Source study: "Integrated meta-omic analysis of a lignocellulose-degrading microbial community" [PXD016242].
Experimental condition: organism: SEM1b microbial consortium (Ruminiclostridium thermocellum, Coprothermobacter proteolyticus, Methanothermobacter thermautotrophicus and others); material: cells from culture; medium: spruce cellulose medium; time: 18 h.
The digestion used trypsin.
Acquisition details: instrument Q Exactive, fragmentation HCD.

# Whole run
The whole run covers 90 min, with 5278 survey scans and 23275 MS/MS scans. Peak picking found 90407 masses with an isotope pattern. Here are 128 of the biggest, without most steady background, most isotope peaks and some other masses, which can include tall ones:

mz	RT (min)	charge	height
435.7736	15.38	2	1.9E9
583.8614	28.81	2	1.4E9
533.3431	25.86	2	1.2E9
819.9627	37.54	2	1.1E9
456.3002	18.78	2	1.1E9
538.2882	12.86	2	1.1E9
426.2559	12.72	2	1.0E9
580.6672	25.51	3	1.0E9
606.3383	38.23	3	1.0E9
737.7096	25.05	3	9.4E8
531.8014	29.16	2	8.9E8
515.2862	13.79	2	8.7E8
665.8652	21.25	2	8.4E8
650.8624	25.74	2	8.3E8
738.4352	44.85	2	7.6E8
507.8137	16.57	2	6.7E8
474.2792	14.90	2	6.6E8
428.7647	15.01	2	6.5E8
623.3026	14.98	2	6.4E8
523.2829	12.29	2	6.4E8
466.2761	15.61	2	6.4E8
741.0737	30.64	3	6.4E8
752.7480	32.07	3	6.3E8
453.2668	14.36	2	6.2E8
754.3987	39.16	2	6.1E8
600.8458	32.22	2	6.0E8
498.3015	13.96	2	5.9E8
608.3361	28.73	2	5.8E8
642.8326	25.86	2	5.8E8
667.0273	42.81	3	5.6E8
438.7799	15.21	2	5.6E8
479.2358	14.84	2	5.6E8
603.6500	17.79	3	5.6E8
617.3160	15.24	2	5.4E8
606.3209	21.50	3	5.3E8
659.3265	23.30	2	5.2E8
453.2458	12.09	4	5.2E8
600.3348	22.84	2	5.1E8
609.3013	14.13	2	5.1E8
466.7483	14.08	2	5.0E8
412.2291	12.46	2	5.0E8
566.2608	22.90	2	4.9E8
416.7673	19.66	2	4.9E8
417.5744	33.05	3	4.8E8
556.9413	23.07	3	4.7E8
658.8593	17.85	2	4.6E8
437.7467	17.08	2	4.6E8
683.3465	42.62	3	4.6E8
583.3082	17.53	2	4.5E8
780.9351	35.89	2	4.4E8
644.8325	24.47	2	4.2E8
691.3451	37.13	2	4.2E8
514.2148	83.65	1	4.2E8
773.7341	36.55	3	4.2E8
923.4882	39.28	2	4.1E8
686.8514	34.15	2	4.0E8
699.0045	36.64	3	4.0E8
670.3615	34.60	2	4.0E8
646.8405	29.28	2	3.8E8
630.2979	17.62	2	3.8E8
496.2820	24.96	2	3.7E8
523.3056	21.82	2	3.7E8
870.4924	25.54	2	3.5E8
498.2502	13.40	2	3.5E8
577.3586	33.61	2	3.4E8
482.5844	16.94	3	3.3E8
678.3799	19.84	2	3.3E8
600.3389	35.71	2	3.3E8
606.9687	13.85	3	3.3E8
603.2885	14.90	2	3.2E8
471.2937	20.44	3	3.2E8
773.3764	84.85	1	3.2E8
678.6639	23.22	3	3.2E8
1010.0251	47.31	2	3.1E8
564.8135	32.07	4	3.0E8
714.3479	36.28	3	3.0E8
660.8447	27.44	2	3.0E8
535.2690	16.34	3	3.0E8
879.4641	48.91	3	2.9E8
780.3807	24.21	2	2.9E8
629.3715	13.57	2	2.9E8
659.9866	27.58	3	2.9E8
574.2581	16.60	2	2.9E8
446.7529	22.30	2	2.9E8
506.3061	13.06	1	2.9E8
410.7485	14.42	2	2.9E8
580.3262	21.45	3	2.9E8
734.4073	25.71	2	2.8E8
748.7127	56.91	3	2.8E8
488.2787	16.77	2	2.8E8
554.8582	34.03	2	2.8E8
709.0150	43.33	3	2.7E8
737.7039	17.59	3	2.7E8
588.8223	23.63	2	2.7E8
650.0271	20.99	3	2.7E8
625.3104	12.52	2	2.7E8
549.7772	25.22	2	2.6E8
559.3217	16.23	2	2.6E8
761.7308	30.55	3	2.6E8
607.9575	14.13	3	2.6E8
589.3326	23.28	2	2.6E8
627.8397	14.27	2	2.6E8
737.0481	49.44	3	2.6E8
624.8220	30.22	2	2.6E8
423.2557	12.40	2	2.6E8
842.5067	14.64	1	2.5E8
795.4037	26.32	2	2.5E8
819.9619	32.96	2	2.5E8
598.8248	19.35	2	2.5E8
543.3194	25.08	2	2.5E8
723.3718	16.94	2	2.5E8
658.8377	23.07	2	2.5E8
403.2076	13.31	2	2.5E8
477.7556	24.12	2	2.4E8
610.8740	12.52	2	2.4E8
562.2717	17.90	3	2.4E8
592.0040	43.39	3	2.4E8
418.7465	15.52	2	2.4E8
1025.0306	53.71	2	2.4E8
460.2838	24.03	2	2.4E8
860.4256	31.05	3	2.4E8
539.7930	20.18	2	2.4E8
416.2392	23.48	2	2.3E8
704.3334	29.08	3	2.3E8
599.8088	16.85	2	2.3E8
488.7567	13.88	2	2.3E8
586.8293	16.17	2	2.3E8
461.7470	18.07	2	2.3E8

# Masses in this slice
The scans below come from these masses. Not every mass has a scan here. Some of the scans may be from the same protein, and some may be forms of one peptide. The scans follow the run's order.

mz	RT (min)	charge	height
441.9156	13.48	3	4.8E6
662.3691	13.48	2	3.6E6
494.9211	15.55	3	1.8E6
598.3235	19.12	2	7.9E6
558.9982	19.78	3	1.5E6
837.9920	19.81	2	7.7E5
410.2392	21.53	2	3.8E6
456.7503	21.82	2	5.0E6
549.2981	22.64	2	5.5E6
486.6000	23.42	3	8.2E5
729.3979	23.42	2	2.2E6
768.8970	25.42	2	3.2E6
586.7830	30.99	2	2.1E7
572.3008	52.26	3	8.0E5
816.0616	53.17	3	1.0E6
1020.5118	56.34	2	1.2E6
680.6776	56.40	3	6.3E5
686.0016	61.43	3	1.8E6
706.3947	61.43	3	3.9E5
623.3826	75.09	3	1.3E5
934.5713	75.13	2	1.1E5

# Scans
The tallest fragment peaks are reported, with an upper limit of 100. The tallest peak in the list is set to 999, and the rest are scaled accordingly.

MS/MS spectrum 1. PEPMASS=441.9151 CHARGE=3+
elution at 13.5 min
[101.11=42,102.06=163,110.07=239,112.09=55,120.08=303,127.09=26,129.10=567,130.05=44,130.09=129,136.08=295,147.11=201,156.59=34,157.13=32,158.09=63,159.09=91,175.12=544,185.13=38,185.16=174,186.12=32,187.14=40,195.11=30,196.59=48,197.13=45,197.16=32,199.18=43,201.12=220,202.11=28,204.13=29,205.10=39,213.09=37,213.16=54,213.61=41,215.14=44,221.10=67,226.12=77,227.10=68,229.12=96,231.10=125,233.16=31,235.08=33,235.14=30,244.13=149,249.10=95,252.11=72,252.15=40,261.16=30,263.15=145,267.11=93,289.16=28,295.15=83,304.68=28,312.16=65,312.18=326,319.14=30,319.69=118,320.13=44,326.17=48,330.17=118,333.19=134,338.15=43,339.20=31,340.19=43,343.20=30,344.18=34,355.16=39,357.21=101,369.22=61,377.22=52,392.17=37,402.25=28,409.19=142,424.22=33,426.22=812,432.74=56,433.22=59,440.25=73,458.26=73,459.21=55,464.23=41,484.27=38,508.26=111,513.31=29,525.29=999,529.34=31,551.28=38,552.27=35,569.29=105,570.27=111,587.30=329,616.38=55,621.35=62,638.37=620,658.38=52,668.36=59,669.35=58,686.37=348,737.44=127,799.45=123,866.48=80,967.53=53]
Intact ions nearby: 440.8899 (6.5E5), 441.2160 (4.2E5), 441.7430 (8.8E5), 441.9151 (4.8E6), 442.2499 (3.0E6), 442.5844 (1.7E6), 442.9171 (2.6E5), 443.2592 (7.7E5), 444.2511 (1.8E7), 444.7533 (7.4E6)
Putative peptide: KDLTEVLVNHR
Confidence in the match: 90%
What each peak is: 525.29 -> y(4), 426.22 -> y(3), 638.37 -> y(5), 175.12 -> y(1), 686.37 -> b(6), 587.30 -> b(5), 312.18 -> y(2), 110.07 -> immonium H, 201.12 -> DL-CO internal, 185.16 -> VL-CO internal, 102.06 -> immonium E, 244.13 -> b(2), 263.15 -> y(4)^2, 409.19 -> y(3)-NH3, 737.44 -> y(6), 231.10 -> TE internal, 799.45 -> b(7), 330.17 -> DLT internal, 319.69 -> y(5)^2, 508.26 -> y(4)-NH3, 570.27 -> b(5)-NH3, 569.29 -> b(5)-H2O, 357.21 -> b(3), 229.12 -> DL internal, 295.15 -> y(2)-NH3, 866.48 -> y(7), 226.12 -> b(2)-H2O, 440.25 -> b(4)-H2O, 458.26 -> b(4), 252.11 -> NH internal, 227.10 -> b(2)-NH3, 312.16 -> DLT-H2O internal, 158.09 -> y(1)-NH3, 621.35 -> y(5)-NH3, 369.22 -> y(6)^2, 668.36 -> b(6)-H2O, 669.35 -> b(6)-NH3, 112.09 -> immonium R-NH3, 459.21 -> DLTE internal, 213.16 -> VL internal, 967.53 -> y(8), 658.38 -> a(6), 326.17 -> LTE-H2O internal, 197.13 -> LT-H2O internal, 215.14 -> LT internal, 340.19 -> b(3)-NH3, 101.11 -> a(1), 213.61 -> y(3)^2, 187.14 -> LT-CO internal, 205.10 -> y(3)-NH3^2, 484.27 -> y(8)^2, 213.09 -> TE-H2O internal, 156.59 -> y(2)^2, 344.18 -> LTE internal, 339.20 -> b(3)-H2O

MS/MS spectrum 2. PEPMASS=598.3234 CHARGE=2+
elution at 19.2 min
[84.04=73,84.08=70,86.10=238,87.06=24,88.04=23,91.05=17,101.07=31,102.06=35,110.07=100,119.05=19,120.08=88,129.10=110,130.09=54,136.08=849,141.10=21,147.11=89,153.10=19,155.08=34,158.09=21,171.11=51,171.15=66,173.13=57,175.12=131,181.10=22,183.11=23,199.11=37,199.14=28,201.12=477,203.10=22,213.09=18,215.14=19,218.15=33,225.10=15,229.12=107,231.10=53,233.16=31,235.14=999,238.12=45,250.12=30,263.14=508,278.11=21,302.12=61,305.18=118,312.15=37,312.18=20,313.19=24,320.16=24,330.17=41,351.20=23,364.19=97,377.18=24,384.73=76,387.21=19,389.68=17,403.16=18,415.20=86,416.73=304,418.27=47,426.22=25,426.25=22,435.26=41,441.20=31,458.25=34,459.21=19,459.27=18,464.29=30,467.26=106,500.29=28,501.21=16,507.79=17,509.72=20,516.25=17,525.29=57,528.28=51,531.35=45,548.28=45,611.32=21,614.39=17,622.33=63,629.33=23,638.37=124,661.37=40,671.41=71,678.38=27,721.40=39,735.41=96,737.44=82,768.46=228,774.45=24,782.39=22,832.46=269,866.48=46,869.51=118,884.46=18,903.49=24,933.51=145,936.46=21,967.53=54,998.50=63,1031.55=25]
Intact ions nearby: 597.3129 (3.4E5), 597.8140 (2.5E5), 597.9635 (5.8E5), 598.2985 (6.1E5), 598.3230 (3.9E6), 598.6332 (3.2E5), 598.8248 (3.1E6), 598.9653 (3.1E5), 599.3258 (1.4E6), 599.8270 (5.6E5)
Against scan 1, this peptide measures about 128.09 Da lighter. The peaks in common include that scan's y(1), y(2), y(3), y(4), y(5), y(6), y(7) and y(8). Moved by the same mass: that scan's b(3) to 229.12 (b(2) here), b(4) to 330.17 (b(3) here), b(5) to 459.21 (b(4) here).
Putative peptide: DLTEVLVNHR
Confidence in the match: 99%
What each peak is: 201.12 -> a(2), 86.10 -> immonium L/I, 175.12 -> y(1), 638.37 -> y(5), 229.12 -> b(2), 110.07 -> immonium H, 737.44 -> y(6), 84.04 -> immonium E-H2O, 525.29 -> y(4), 967.53 -> y(8), 866.48 -> y(7), 330.17 -> b(3), 312.15 -> b(3)-H2O, 102.06 -> immonium E, 441.20 -> b(4)-H2O, 426.22 -> y(3), 87.06 -> immonium N, 88.04 -> a(1), 158.09 -> y(1)-NH3, 312.18 -> y(2), 459.21 -> b(4)
Further peaks fit a co-eluting peptide: VVNYVYGLGGR/2 at m/z 598.82, with 199.14 -> b(2), 313.19 -> b(3), 459.27 -> y(5), 622.33 -> y(6), 721.40 -> y(7), 884.46 -> y(8), 998.50 -> y(9)

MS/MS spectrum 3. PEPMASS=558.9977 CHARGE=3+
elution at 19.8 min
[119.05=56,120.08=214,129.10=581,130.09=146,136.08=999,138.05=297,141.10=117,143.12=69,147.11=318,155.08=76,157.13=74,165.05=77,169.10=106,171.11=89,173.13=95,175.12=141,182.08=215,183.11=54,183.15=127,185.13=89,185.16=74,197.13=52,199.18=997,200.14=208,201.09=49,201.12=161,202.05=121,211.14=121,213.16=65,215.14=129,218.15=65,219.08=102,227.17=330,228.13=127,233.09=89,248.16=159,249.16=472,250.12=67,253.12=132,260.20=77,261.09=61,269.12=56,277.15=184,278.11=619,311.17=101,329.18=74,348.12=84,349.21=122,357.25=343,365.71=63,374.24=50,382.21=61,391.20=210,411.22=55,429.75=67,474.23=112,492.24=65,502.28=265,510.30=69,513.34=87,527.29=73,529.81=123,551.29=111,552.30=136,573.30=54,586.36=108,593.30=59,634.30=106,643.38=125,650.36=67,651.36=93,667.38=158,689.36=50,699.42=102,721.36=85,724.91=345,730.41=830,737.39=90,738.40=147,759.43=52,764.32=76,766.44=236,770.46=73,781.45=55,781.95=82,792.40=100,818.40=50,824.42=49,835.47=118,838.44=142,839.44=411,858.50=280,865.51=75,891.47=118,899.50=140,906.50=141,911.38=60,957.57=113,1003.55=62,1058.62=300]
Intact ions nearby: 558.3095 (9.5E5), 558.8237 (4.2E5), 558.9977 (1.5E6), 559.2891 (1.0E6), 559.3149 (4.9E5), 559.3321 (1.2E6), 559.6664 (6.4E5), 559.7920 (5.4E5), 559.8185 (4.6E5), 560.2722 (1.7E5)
Putative peptide: LLYNITVKPGNITTK
Confidence in the match: 99%
What each peak is: 136.08 -> immonium Y, 199.18 -> a(2), 730.41 -> y(7), 129.10 -> y(1)-H2O, 724.91 -> y(13)^2, 227.17 -> b(2), 147.11 -> y(1), 1058.62 -> y(10), 858.50 -> y(8), 391.20 -> LYN internal, 248.16 -> y(2), 130.09 -> y(1)-NH3, 643.38 -> y(12)^2, 529.81 -> y(10)^2, 349.21 -> y(3), 957.57 -> y(9), 586.36 -> y(11)^2, 311.17 -> NIT-H2O internal, 781.95 -> y(14)^2 iso1, 329.18 -> NIT internal, 429.75 -> y(8)^2, 492.24 -> YNIT internal, 365.71 -> y(7)^2, 382.21 -> PGNI internal, 269.12 -> PGN internal, 781.45 -> y(14)^2

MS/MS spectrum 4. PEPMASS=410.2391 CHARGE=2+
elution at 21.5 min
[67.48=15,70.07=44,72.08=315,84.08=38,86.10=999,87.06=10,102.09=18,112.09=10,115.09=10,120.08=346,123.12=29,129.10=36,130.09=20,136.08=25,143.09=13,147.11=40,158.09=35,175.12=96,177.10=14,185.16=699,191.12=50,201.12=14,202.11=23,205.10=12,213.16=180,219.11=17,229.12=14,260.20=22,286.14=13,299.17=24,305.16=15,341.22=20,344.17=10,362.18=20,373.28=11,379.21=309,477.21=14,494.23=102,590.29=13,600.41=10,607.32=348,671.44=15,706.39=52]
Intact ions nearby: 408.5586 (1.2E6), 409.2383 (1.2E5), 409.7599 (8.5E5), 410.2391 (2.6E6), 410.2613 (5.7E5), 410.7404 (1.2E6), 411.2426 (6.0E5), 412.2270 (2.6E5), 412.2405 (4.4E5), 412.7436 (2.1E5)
Putative peptide: LVLDGFR
Confidence in the match: 99%
What each peak is: 86.10 -> immonium L/I, 185.16 -> a(2), 607.32 -> y(5), 120.08 -> immonium F, 72.08 -> immonium V, 379.21 -> y(3), 213.16 -> b(2), 494.23 -> y(4), 175.12 -> y(1), 706.39 -> y(6), 158.09 -> y(1)-NH3, 362.18 -> y(3)-NH3, 305.16 -> y(2)-NH3, 477.21 -> y(4)-NH3, 177.10 -> GF-CO internal, 229.12 -> LD internal, 201.12 -> LD-CO internal, 590.29 -> y(5)-NH3, 286.14 -> LDG internal, 205.10 -> GF internal, 112.09 -> immonium R-NH3

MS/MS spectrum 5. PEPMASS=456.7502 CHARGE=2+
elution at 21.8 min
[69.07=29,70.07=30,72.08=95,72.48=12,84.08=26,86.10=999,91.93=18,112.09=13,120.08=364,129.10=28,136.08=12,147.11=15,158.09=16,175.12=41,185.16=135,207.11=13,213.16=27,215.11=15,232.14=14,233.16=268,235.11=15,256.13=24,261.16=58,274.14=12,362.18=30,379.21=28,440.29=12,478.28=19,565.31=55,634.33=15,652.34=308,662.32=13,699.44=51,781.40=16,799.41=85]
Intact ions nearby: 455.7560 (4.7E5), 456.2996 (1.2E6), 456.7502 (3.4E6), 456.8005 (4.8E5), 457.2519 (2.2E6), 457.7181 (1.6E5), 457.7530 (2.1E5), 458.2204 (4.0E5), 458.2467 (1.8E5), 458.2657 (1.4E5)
Putative peptide: IFSSVFGR
Confidence in the match: 99%
What each peak is: 86.10 -> immonium L/I, 120.08 -> immonium F, 652.34 -> y(6), 233.16 -> a(2), 72.08 -> immonium V, 799.41 -> y(7), 261.16 -> b(2), 565.31 -> y(5), 175.12 -> y(1), 362.18 -> y(3)-NH3, 379.21 -> y(3), 256.13 -> SSV-H2O internal, 478.28 -> y(4), 158.09 -> y(1)-NH3, 781.40 -> y(7)-H2O, 634.33 -> y(6)-H2O, 235.11 -> FS internal, 215.11 -> y(2)-NH3, 232.14 -> y(2), 207.11 -> FS-CO internal, 112.09 -> immonium R-NH3, 274.14 -> SSV internal

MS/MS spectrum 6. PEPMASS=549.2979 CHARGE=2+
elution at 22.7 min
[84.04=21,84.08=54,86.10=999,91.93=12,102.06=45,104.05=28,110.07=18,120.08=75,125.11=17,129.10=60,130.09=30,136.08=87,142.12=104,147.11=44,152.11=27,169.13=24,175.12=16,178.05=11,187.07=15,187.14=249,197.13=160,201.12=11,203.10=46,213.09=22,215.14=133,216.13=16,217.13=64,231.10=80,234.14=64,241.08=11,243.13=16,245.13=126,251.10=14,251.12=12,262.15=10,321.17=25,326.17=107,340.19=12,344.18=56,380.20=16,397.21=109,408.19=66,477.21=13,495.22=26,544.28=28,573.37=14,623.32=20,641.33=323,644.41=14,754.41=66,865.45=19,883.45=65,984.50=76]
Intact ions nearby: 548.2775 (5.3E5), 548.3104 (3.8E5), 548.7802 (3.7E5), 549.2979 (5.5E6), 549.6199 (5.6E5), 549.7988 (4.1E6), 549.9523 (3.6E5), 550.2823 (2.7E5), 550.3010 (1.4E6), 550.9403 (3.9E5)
Putative peptide: ITEITHLDR
Confidence in the match: 60%
Other contenders: another sequence or form (40%)
What each peak is: 86.10 -> immonium L/I, 641.33 -> y(5), 187.14 -> a(2), 197.13 -> b(2)-H2O, 215.14 -> b(2), 326.17 -> b(3)-H2O, 231.10 -> TE internal, 984.50 -> y(8), 754.41 -> y(6), 883.45 -> y(7), 344.18 -> b(3), 203.10 -> TE-CO internal, 102.06 -> immonium E, 321.17 -> y(5)^2, 213.09 -> TE-H2O internal, 84.04 -> immonium E-H2O, 623.32 -> y(5)-H2O, 865.45 -> y(7)-H2O, 110.07 -> immonium H, 175.12 -> y(1), 243.13 -> EI internal

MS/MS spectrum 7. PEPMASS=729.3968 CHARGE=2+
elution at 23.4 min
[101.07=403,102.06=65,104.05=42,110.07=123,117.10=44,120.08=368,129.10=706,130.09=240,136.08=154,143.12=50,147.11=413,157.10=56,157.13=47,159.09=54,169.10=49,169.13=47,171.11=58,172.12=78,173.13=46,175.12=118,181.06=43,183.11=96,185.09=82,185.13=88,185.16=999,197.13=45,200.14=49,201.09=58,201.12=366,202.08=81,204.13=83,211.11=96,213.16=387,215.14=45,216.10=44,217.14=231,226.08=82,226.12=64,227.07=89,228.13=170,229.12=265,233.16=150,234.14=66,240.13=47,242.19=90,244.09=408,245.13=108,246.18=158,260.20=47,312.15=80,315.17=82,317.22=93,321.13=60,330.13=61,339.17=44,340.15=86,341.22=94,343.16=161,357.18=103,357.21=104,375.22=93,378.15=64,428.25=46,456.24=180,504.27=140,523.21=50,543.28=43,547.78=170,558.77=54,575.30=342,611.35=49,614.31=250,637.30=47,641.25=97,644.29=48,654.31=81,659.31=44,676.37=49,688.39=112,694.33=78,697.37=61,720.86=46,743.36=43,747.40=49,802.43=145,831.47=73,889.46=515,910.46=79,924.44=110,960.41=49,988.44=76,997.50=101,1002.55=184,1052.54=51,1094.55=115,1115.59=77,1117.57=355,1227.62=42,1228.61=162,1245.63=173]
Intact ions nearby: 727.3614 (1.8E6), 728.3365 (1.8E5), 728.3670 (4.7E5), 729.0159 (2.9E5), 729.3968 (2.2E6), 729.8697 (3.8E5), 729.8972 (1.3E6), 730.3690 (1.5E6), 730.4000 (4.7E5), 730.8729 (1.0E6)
Putative peptide: IVQDISNIAEEVK
Confidence in the match: 99%
What each peak is: 185.16 -> a(2), 129.10 -> y(1)-H2O, 889.46 -> y(8), 147.11 -> y(1), 101.07 -> immonium Q, 213.16 -> b(2), 1117.57 -> y(10), 575.30 -> y(5), 614.31 -> y(11)-H2O^2, 130.09 -> y(1)-NH3, 1002.55 -> y(9), 456.24 -> b(4), 1245.63 -> y(11), 1228.61 -> y(11)-NH3, 343.16 -> VQD internal, 246.18 -> y(2), 802.43 -> y(7), 504.27 -> y(4), 688.39 -> y(6), 357.21 -> y(3)-H2O, 357.18 -> QDI internal, 341.22 -> b(3), 375.22 -> y(3), 315.17 -> ISN internal, 102.06 -> immonium E, 330.13 -> AEE internal, 428.25 -> a(4), 1227.62 -> y(11)-H2O

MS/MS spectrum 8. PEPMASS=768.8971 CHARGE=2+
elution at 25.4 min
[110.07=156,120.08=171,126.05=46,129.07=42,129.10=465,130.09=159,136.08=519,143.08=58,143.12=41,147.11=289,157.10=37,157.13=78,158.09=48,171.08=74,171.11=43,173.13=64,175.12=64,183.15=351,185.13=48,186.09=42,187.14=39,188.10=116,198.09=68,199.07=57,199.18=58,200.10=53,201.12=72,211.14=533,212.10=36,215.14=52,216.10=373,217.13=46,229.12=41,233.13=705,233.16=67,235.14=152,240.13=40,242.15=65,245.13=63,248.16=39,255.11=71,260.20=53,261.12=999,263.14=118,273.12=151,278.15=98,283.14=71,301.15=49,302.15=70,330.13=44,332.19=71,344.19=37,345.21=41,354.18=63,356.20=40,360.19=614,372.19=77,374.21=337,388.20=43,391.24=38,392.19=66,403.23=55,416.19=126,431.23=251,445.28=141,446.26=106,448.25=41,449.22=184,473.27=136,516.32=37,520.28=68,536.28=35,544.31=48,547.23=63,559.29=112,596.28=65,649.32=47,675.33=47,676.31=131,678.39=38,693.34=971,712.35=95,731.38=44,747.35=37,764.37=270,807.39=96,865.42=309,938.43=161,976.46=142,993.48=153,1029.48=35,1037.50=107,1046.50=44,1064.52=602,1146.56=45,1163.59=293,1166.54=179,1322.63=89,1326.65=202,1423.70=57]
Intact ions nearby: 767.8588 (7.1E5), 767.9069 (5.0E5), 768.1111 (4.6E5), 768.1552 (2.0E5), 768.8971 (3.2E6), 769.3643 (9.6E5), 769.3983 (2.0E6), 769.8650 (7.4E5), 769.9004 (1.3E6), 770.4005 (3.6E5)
Putative peptide: IPYVAQTAPFGNMK
Confidence in the match: 99%
What each peak is: 261.12 -> y(2)-NH3, 693.34 -> y(6), 360.19 -> PYV internal, 1064.52 -> y(10), 211.14 -> b(2), 136.08 -> immonium Y, 129.10 -> y(1)-H2O, 183.15 -> a(2), 374.21 -> b(3), 865.42 -> y(8), 1163.59 -> y(11), 147.11 -> y(1), 764.37 -> y(7), 431.23 -> PYVA internal, 1326.65 -> y(12), 449.22 -> y(4), 120.08 -> immonium F, 130.09 -> y(1)-NH3, 993.48 -> y(9), 235.14 -> YV-CO internal, 976.46 -> y(9)-NH3, 445.28 -> a(4), 473.27 -> b(4), 676.31 -> y(6)-NH3, 416.19 -> PFGN internal, 263.14 -> YV internal, 559.29 -> PYVAQ internal, 278.15 -> y(2), 712.35 -> y(13)^2, 372.19 -> AQTA internal, 283.14 -> AQT-H2O internal, 302.15 -> PFG internal, 392.19 -> y(3), 596.28 -> y(5), 547.23 -> PFGNM internal, 245.13 -> PF internal, 1423.70 -> y(13), 200.10 -> AQ internal, 301.15 -> AQT internal, 544.31 -> b(5), 217.13 -> PF-CO internal, 1146.56 -> y(11)-NH3, 1046.50 -> y(10)-H2O, 171.11 -> VA internal, 143.12 -> VA-CO internal, 356.20 -> b(3)-H2O, 747.35 -> y(7)-NH3, 516.32 -> a(5)

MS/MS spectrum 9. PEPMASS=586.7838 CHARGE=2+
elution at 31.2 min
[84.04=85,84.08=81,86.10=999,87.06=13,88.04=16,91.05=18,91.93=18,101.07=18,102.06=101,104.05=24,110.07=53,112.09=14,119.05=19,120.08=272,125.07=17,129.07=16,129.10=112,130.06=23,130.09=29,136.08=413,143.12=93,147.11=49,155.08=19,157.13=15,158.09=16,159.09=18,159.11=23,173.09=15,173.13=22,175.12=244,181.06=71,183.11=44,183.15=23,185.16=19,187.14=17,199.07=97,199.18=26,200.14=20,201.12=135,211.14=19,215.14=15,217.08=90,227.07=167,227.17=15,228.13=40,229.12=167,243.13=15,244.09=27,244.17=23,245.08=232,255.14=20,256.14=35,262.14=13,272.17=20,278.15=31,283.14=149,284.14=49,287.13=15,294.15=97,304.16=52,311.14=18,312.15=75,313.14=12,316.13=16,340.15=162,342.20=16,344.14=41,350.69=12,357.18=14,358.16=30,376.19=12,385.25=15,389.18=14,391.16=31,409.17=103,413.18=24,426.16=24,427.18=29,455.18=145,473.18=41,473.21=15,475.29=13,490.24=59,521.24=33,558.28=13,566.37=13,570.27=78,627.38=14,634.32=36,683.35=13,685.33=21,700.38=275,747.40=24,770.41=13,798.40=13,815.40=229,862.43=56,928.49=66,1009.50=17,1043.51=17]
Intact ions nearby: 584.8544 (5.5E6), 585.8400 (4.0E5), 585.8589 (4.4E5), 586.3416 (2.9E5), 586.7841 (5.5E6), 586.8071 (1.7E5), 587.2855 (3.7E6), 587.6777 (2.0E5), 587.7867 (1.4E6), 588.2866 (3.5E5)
Putative peptide: YFDLINEMK
Confidence in the match: 99%
What each peak is: 86.10 -> immonium L/I, 136.08 -> immonium Y, 120.08 -> immonium F, 283.14 -> a(2), 129.10 -> y(1)-H2O, 102.06 -> immonium E, 84.04 -> immonium E-H2O, 84.08 -> immonium K-NH3, 862.43 -> y(7), 147.11 -> y(1), 634.32 -> y(5), 521.24 -> y(4), 278.15 -> y(2), 130.09 -> y(1)-NH3, 104.05 -> immonium M, 426.16 -> b(3), 747.40 -> y(6), 311.14 -> b(2), 1009.50 -> y(8), 88.04 -> immonium D, 342.20 -> DLI internal, 389.18 -> y(3)-H2O, 357.18 -> INE internal, 87.06 -> immonium N, 376.19 -> FDL internal

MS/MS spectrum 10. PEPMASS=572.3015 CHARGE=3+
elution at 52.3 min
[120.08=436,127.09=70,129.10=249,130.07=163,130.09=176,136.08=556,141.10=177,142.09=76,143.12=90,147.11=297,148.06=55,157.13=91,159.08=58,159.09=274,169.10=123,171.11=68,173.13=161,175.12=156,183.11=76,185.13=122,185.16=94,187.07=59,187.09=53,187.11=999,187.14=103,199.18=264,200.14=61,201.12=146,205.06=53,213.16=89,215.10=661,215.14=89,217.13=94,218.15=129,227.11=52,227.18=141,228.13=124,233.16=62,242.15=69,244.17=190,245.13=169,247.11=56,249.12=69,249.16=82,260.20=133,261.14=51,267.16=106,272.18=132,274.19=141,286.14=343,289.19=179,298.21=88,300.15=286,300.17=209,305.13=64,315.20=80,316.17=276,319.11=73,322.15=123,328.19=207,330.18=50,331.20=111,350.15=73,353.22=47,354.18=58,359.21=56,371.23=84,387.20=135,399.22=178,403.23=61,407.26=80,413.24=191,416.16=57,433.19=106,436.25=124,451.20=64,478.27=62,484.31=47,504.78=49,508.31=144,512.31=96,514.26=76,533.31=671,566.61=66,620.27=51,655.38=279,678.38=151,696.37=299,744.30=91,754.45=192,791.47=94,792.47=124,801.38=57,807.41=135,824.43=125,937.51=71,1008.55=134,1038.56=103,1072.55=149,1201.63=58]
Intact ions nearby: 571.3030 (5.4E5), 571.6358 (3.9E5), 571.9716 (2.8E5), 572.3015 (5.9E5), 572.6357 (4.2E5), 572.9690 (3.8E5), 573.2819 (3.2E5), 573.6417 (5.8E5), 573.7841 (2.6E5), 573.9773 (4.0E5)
Putative peptide: DVIWYTLQYPFAAK
Confidence in the match: 99%
What each peak is: 187.11 -> a(2), 533.31 -> y(5), 215.10 -> b(2), 136.08 -> immonium Y, 120.08 -> immonium F, 696.37 -> y(6), 147.11 -> y(1), 316.17 -> PFA internal, 159.09 -> immonium W, 129.10 -> y(1)-H2O, 328.19 -> b(3), 289.19 -> y(3), 130.09 -> y(1)-NH3, 201.12 -> y(2)-NH3, 387.20 -> PFAA internal, 807.41 -> y(7)-NH3, 218.15 -> y(2), 824.43 -> y(7), 436.25 -> y(4), 433.19 -> WYT-H2O internal, 267.16 -> y(5)^2, 1038.56 -> y(9), 514.26 -> b(4), 937.51 -> y(8), 451.20 -> WYT internal, 200.14 -> y(2)-H2O, 1201.63 -> y(10)

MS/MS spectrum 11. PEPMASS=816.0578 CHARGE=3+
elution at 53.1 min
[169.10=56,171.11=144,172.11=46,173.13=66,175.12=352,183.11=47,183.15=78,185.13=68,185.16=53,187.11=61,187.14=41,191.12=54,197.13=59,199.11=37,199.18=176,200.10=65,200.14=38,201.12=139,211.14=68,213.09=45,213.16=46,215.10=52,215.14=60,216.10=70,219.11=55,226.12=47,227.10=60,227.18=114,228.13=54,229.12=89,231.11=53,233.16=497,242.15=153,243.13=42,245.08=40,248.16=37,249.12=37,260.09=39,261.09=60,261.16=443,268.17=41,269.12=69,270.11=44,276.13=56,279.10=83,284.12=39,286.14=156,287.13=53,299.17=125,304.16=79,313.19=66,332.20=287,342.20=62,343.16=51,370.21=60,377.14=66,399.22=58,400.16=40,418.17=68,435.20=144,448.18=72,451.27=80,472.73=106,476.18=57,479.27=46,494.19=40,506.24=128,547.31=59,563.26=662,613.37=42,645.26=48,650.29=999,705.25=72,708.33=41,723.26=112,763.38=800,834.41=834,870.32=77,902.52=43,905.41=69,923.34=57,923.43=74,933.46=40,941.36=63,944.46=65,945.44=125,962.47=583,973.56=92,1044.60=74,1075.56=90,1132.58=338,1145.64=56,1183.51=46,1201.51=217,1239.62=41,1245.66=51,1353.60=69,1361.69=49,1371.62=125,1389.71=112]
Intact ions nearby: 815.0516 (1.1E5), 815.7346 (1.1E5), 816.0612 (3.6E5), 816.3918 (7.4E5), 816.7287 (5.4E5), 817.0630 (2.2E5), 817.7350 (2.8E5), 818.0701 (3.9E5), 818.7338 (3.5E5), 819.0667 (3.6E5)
Putative peptide: FIAFGGDGGTYDIGLQALSGAMER
Confidence in the match: 99%
What each peak is: 650.29 -> y(6), 834.41 -> y(8), 763.38 -> y(7), 563.26 -> y(5), 962.47 -> y(9), 233.16 -> a(2), 261.16 -> b(2), 175.12 -> y(1), 1132.58 -> y(11), 332.20 -> b(3), 1201.51 -> b(12), 286.14 -> DIG internal, 242.15 -> LQ internal, 435.20 -> y(3), 171.11 -> IG internal, 201.12 -> LS internal, 506.24 -> y(4), 299.17 -> GLQ internal, 945.44 -> y(9)-NH3, 1371.62 -> b(14), 472.73 -> y(9)-H2O^2, 1075.56 -> y(10), 229.12 -> DI internal, 279.10 -> YD internal, 451.27 -> a(4), 304.16 -> y(2), 923.43 -> b(10), 216.10 -> GGT internal, 1353.60 -> b(14)-H2O, 905.41 -> b(10)-H2O, 185.13 -> IA internal, 418.17 -> y(3)-NH3, 377.14 -> FGGD internal, 173.13 -> LS-CO internal, 313.19 -> LQA internal, 944.46 -> y(9)-H2O, 200.10 -> QA internal, 370.21 -> GLQA internal, 261.09 -> ME internal, 399.22 -> DIGL internal, 276.13 -> AFG internal, 219.11 -> AF internal, 191.12 -> AF-CO internal, 287.13 -> y(2)-NH3, 1245.66 -> y(12), 183.11 -> LS-H2O internal, 1183.51 -> b(12)-H2O, 172.11 -> QA-CO internal, 479.27 -> b(4), 708.33 -> b(7)

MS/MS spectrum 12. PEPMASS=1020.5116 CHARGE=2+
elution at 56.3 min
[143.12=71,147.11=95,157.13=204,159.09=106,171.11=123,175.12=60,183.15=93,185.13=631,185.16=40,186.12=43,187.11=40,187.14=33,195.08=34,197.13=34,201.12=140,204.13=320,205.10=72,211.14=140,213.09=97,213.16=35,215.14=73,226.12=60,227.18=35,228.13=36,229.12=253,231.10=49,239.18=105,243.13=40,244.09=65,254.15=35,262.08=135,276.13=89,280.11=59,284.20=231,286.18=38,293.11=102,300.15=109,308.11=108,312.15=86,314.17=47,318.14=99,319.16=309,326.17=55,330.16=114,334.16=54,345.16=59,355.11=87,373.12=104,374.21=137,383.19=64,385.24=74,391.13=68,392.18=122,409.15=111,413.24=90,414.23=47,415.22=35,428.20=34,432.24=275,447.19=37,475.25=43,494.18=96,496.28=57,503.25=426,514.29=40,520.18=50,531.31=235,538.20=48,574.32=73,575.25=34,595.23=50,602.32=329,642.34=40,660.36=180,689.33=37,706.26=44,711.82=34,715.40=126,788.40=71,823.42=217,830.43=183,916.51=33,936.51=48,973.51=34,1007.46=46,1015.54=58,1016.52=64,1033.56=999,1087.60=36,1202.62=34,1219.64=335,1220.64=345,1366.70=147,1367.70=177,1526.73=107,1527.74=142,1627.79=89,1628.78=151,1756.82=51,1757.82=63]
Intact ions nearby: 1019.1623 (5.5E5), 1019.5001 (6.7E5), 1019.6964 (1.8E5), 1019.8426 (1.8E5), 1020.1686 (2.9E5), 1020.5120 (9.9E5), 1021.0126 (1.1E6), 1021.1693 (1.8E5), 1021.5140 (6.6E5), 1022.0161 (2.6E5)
Putative peptide: LAVETC[+57.0215]FWPLYEVIDGK
Confidence in the match: 99%
What each peak is: 1033.56 -> y(9), 185.13 -> b(2), 503.25 -> PLYE internal, 1220.64 -> y(10) iso1, 1219.64 -> y(10), 602.32 -> PLYEV internal, 204.13 -> y(2), 319.16 -> y(3), 432.24 -> y(4), 229.12 -> VE internal, 531.31 -> y(5), 284.20 -> b(3), 823.42 -> y(7), 157.13 -> a(2), 660.36 -> y(6), 1367.70 -> y(11) iso1, 1628.78 -> y(13) iso1, 1366.70 -> y(11), 1527.74 -> y(12) iso1, 201.12 -> VE-CO internal, 211.14 -> PL internal, 374.21 -> PLY internal, 262.08 -> TC[+57.0215] internal, 715.40 -> PLYEVI internal, 171.11 -> AV internal, 392.18 -> YEV internal, 330.16 -> VET internal, 409.15 -> TC[+57.0215]F internal, 300.15 -> AVE internal, 308.11 -> C[+57.0215]F internal, 1526.73 -> y(12), 159.09 -> immonium W, 373.12 -> ETC[+57.0215]-H2O internal, 293.11 -> YE internal, 213.09 -> ET-H2O internal, 494.18 -> C[+57.0215]FW internal, 147.11 -> y(1), 183.15 -> PL-CO internal, 413.24 -> b(4), 1627.79 -> y(13), 312.15 -> VET-H2O internal, 385.24 -> a(4), 143.12 -> AV-CO internal, 391.13 -> ETC[+57.0215] internal, 1757.82 -> y(14) iso1, 280.11 -> C[+57.0215]F-CO internal, 1015.54 -> y(9)-H2O, 496.28 -> b(5)-H2O, 334.16 -> FW internal, 1756.82 -> y(14), 595.23 -> TC[+57.0215]FW internal, 231.10 -> ET internal, 936.51 -> y(8), 538.20 -> ETC[+57.0215]F internal, 414.23 -> y(4)-H2O, 1007.46 -> b(8), 186.12 -> y(2)-H2O, 187.11 -> y(2)-NH3, 642.34 -> y(6)-H2O, 185.16 -> VI-CO internal, 514.29 -> b(5), 415.22 -> y(4)-NH3, 213.16 -> VI internal, 1202.62 -> y(10)-NH3

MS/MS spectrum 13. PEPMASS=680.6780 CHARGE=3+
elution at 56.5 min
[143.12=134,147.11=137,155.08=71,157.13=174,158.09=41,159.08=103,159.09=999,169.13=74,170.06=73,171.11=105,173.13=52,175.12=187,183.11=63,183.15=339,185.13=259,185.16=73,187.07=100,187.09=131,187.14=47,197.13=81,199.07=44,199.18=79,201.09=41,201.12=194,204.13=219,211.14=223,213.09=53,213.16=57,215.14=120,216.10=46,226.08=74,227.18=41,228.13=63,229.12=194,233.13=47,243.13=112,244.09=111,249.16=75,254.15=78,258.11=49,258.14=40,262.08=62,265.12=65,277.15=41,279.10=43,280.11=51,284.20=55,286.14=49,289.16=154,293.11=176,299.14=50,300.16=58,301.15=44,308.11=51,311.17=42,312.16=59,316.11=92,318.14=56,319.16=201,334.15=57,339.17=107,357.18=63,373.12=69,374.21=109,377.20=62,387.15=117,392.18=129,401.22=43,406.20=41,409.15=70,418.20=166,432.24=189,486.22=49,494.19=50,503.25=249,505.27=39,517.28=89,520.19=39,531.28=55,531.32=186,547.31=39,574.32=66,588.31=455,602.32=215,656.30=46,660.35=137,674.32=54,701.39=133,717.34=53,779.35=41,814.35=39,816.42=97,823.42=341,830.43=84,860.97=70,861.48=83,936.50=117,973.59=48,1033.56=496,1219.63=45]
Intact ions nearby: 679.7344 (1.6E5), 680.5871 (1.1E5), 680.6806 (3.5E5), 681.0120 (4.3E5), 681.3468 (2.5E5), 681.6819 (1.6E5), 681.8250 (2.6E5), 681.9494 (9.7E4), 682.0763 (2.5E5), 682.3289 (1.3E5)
The same neutral mass as scan 12, at another charge and at about the same time. The peaks in common include that scan's y(3), y(4), y(5), y(6), y(7), y(8), y(9) and y(10).
Putative peptide: LAVETC[+57.0215]FWPLYEVIDGK
Confidence in the match: 99%
What each peak is: 159.09 -> immonium W, 1033.56 -> y(9), 823.42 -> y(7), 185.13 -> b(2), 503.25 -> PLYE internal, 204.13 -> y(2), 602.32 -> PLYEV internal, 319.16 -> y(3), 432.24 -> y(4), 531.32 -> y(5), 157.13 -> a(2), 147.11 -> y(1), 660.35 -> y(6), 392.18 -> YEV internal, 936.50 -> y(8), 374.21 -> PLY internal, 517.28 -> y(9)^2, 409.15 -> TC[+57.0215]F internal, 300.16 -> AVE internal, 284.20 -> b(3), 674.32 -> b(6), 494.19 -> C[+57.0215]FW internal, 286.14 -> IDG internal, 656.30 -> b(6)-H2O, 1219.63 -> y(10), 301.15 -> y(3)-H2O, 406.20 -> LYE internal, 505.27 -> LYEV internal

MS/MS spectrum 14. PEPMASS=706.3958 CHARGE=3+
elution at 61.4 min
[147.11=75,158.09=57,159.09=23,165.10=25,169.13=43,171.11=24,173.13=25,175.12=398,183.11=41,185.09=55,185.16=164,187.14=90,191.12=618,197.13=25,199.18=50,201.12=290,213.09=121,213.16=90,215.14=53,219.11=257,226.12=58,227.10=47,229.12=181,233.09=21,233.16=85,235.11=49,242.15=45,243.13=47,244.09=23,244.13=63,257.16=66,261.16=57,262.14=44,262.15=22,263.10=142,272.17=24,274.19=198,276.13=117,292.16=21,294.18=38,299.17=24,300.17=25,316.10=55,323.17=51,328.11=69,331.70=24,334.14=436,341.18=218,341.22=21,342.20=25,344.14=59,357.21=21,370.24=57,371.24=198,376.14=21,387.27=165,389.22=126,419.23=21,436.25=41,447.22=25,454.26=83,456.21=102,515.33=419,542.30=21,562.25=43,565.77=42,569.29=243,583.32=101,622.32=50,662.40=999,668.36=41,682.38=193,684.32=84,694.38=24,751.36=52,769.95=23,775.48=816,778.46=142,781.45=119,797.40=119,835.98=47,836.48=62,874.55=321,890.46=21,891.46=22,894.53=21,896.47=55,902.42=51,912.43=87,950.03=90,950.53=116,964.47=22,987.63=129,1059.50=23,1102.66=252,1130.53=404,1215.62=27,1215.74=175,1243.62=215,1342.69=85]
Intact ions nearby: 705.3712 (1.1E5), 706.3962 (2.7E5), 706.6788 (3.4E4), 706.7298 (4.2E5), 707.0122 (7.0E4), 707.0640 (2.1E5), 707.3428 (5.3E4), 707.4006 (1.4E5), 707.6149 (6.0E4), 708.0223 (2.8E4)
Putative peptide: AFDIDPDKLDIVIFQLVR
Confidence in the match: 99%
What each peak is: 662.40 -> y(5), 775.48 -> y(6), 191.12 -> a(2), 334.14 -> b(3), 515.33 -> y(4), 1130.53 -> b(10), 175.12 -> y(1), 874.55 -> y(7), 201.12 -> DI-CO internal, 219.11 -> b(2), 1102.66 -> y(9), 569.29 -> PDKLD internal, 341.18 -> PDK internal, 1243.62 -> b(11), 274.19 -> y(2), 682.38 -> PDKLDI internal, 229.12 -> DI internal, 1215.74 -> y(10), 387.27 -> y(3), 185.16 -> IV-CO internal, 778.46 -> y(13)^2, 263.10 -> FD internal, 987.63 -> y(8), 389.22 -> IFQ internal, 213.09 -> DP internal, 276.13 -> FQ internal, 950.53 -> y(16)^2 iso1, 456.21 -> DPDK internal, 950.03 -> y(16)^2, 213.16 -> IV internal, 1342.69 -> b(12), 233.16 -> IF-CO internal, 454.26 -> PDKL internal, 328.11 -> DPD internal, 257.16 -> y(2)-NH3, 244.13 -> DK internal, 836.48 -> y(14)^2 iso1, 344.14 -> DID internal, 261.16 -> IF internal, 158.09 -> y(1)-NH3, 370.24 -> y(3)-NH3, 185.09 -> DP-CO internal, 902.42 -> b(8), 622.32 -> b(11)^2, 235.11 -> FD-CO internal, 835.98 -> y(14)^2, 242.15 -> QL internal, 562.25 -> b(5), 565.77 -> b(10)^2, 1215.62 -> a(11), 447.22 -> b(4), 342.20 -> LDI internal, 331.70 -> y(5)^2, 769.95 -> y(13)-NH3^2, 419.23 -> a(4), 357.21 -> DKL internal, 341.22 -> QLV internal

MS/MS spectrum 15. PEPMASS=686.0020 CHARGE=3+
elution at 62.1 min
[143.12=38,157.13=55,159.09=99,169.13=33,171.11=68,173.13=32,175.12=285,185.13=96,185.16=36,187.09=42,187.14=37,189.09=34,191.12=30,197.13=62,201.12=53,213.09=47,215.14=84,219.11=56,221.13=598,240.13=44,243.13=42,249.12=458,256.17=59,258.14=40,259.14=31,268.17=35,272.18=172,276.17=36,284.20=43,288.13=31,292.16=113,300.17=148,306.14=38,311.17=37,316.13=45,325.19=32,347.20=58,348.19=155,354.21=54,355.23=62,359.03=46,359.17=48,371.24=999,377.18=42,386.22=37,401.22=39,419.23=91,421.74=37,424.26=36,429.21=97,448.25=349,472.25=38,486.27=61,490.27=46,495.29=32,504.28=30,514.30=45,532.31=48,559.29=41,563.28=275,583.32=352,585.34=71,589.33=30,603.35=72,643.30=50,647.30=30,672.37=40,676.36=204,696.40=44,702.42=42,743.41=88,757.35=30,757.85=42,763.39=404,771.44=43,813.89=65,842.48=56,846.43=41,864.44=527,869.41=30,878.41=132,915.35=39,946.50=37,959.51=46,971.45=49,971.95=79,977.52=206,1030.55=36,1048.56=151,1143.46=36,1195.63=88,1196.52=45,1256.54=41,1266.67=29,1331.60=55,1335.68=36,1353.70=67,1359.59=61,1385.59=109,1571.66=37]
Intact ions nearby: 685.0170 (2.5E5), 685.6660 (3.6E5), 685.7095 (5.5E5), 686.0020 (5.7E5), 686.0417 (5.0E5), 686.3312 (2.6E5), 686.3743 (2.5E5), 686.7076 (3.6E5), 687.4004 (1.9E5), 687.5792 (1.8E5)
Putative peptide: unknown

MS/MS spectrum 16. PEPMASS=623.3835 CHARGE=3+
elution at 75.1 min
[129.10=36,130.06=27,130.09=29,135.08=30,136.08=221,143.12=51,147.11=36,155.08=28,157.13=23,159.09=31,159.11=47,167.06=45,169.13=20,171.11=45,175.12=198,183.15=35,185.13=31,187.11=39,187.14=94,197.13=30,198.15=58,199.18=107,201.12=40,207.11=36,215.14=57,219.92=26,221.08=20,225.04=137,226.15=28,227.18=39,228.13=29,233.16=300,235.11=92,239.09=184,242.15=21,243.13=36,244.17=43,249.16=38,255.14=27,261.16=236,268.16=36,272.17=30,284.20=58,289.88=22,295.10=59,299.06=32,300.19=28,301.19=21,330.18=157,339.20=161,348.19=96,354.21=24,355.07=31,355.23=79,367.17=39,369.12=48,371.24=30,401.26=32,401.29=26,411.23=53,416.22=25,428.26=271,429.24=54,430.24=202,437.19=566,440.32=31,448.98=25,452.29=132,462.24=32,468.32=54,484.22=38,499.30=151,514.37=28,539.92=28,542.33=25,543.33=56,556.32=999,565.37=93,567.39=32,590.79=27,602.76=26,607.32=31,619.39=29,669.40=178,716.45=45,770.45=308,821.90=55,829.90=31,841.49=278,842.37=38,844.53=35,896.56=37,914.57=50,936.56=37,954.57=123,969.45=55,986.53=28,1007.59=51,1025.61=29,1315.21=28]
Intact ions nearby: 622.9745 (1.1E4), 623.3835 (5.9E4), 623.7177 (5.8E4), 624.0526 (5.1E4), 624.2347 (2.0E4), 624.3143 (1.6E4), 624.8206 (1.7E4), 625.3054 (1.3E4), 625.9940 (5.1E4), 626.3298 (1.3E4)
Putative peptide: LFSVLGLLALATLGAGPVR
Confidence in the match: 99%
What each peak is: 556.32 -> y(6), 770.45 -> y(8), 233.16 -> a(2), 841.49 -> y(9), 428.26 -> y(4), 261.16 -> b(2), 175.12 -> y(1), 669.40 -> y(7), 330.18 -> b(3)-H2O, 499.30 -> y(5), 954.57 -> y(10), 199.18 -> LL-CO internal, 348.19 -> b(3), 187.14 -> TL-CO internal, 235.11 -> FS internal, 355.23 -> GLLA internal, 284.20 -> LGL internal, 215.14 -> TL internal, 429.24 -> b(4)-H2O, 411.23 -> y(4)-NH3, 1007.59 -> y(11)-H2O, 143.12 -> LG-CO internal, 914.57 -> b(9), 159.11 -> SV-CO internal, 171.11 -> LG internal, 187.11 -> SV internal, 227.18 -> LL internal, 936.56 -> y(10)-H2O, 896.56 -> b(9)-H2O, 207.11 -> FS-CO internal, 185.13 -> LA internal, 371.24 -> y(3), 197.13 -> PV internal, 1025.61 -> y(11), 155.08 -> GP internal, 300.19 -> SVL internal, 542.33 -> b(5)-H2O, 354.21 -> y(3)-NH3, 157.13 -> LA-CO internal, 242.15 -> LGA internal, 169.13 -> PV-CO internal

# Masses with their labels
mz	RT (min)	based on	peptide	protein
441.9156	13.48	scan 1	KDLTEVLVNHR	Thiamine pyrophosphate TPP-binding domain-containing protein (A3DI16)
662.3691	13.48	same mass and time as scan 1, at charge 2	KDLTEVLVNHR	Thiamine pyrophosphate TPP-binding domain-containing protein (A3DI16)
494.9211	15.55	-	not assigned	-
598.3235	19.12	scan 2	DLTEVLVNHR	Thiamine pyrophosphate TPP-binding domain-containing protein (A3DI16)
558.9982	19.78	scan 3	LLYNITVKPGNITTK	ftsZ
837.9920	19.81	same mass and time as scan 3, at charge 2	LLYNITVKPGNITTK	ftsZ
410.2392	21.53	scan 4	LVLDGFR	aspC
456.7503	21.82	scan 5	IFSSVFGR	Glycosyltransferase RgtA/B/C/D-like domain-containing protein (A3DER0)
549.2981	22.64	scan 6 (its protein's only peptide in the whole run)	ITEITHLDR (uncertain)	MTH_987, if the peptide is right (rests on one peptide)
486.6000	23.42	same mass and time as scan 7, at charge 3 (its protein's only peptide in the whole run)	IVQDISNIAEEVK	MotA/TolQ/ExbB proton channel domain-containing protein (A3DC79) (rests on one peptide)
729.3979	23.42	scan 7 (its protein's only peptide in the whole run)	IVQDISNIAEEVK	MotA/TolQ/ExbB proton channel domain-containing protein (A3DC79) (rests on one peptide)
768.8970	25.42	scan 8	IPYVAQTAPFGNMK	Thiamine pyrophosphate TPP-binding domain-containing protein (A3DI16)
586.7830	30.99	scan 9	YFDLINEMK	aspC
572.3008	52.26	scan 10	DVIWYTLQYPFAAK	Glycosyltransferase RgtA/B/C/D-like domain-containing protein (A3DER0)
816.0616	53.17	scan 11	FIAFGGDGGTYDIGLQALSGAMER	Thiamine pyrophosphate TPP-binding domain-containing protein (A3DI16)
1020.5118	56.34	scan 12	LAVETC[+57.0215]FWPLYEVIDGK	Thiamine pyrophosphate TPP-binding domain-containing protein (A3DI16)
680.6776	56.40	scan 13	LAVETC[+57.0215]FWPLYEVIDGK	Thiamine pyrophosphate TPP-binding domain-containing protein (A3DI16)
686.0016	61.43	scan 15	not assigned	-
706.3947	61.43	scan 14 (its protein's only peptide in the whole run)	AFDIDPDKLDIVIFQLVR	argS (rests on one peptide)
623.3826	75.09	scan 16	LFSVLGLLALATLGAGPVR	Glycosyltransferase RgtA/B/C/D-like domain-containing protein (A3DER0)
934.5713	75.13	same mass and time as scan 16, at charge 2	LFSVLGLLALATLGAGPVR	Glycosyltransferase RgtA/B/C/D-like domain-containing protein (A3DER0)

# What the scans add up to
- Scans 1, 2, 8, 11, 12 and 13: 5 peptides of Thiamine pyrophosphate TPP-binding domain-containing protein (Cthe_2393, A3DI16, Acetivibrio thermocellus). These scans cover residues 103-126, 174-198 and 239-255 of its 311 residues.
- Scans 4 and 9: 2 peptides of Aminotransferase (aspC, L7VIP0, Thermoclostridium stercorarium). These scans cover residues 22-30 and 301-307 of its 388 residues.
- Scans 5, 10 and 16: 3 peptides of Glycosyltransferase RgtA/B/C/D-like domain-containing protein (Cthe_1207, A3DER0, Acetivibrio thermocellus). These scans cover residues 73-80, 87-105 and 247-260 of its 507 residues.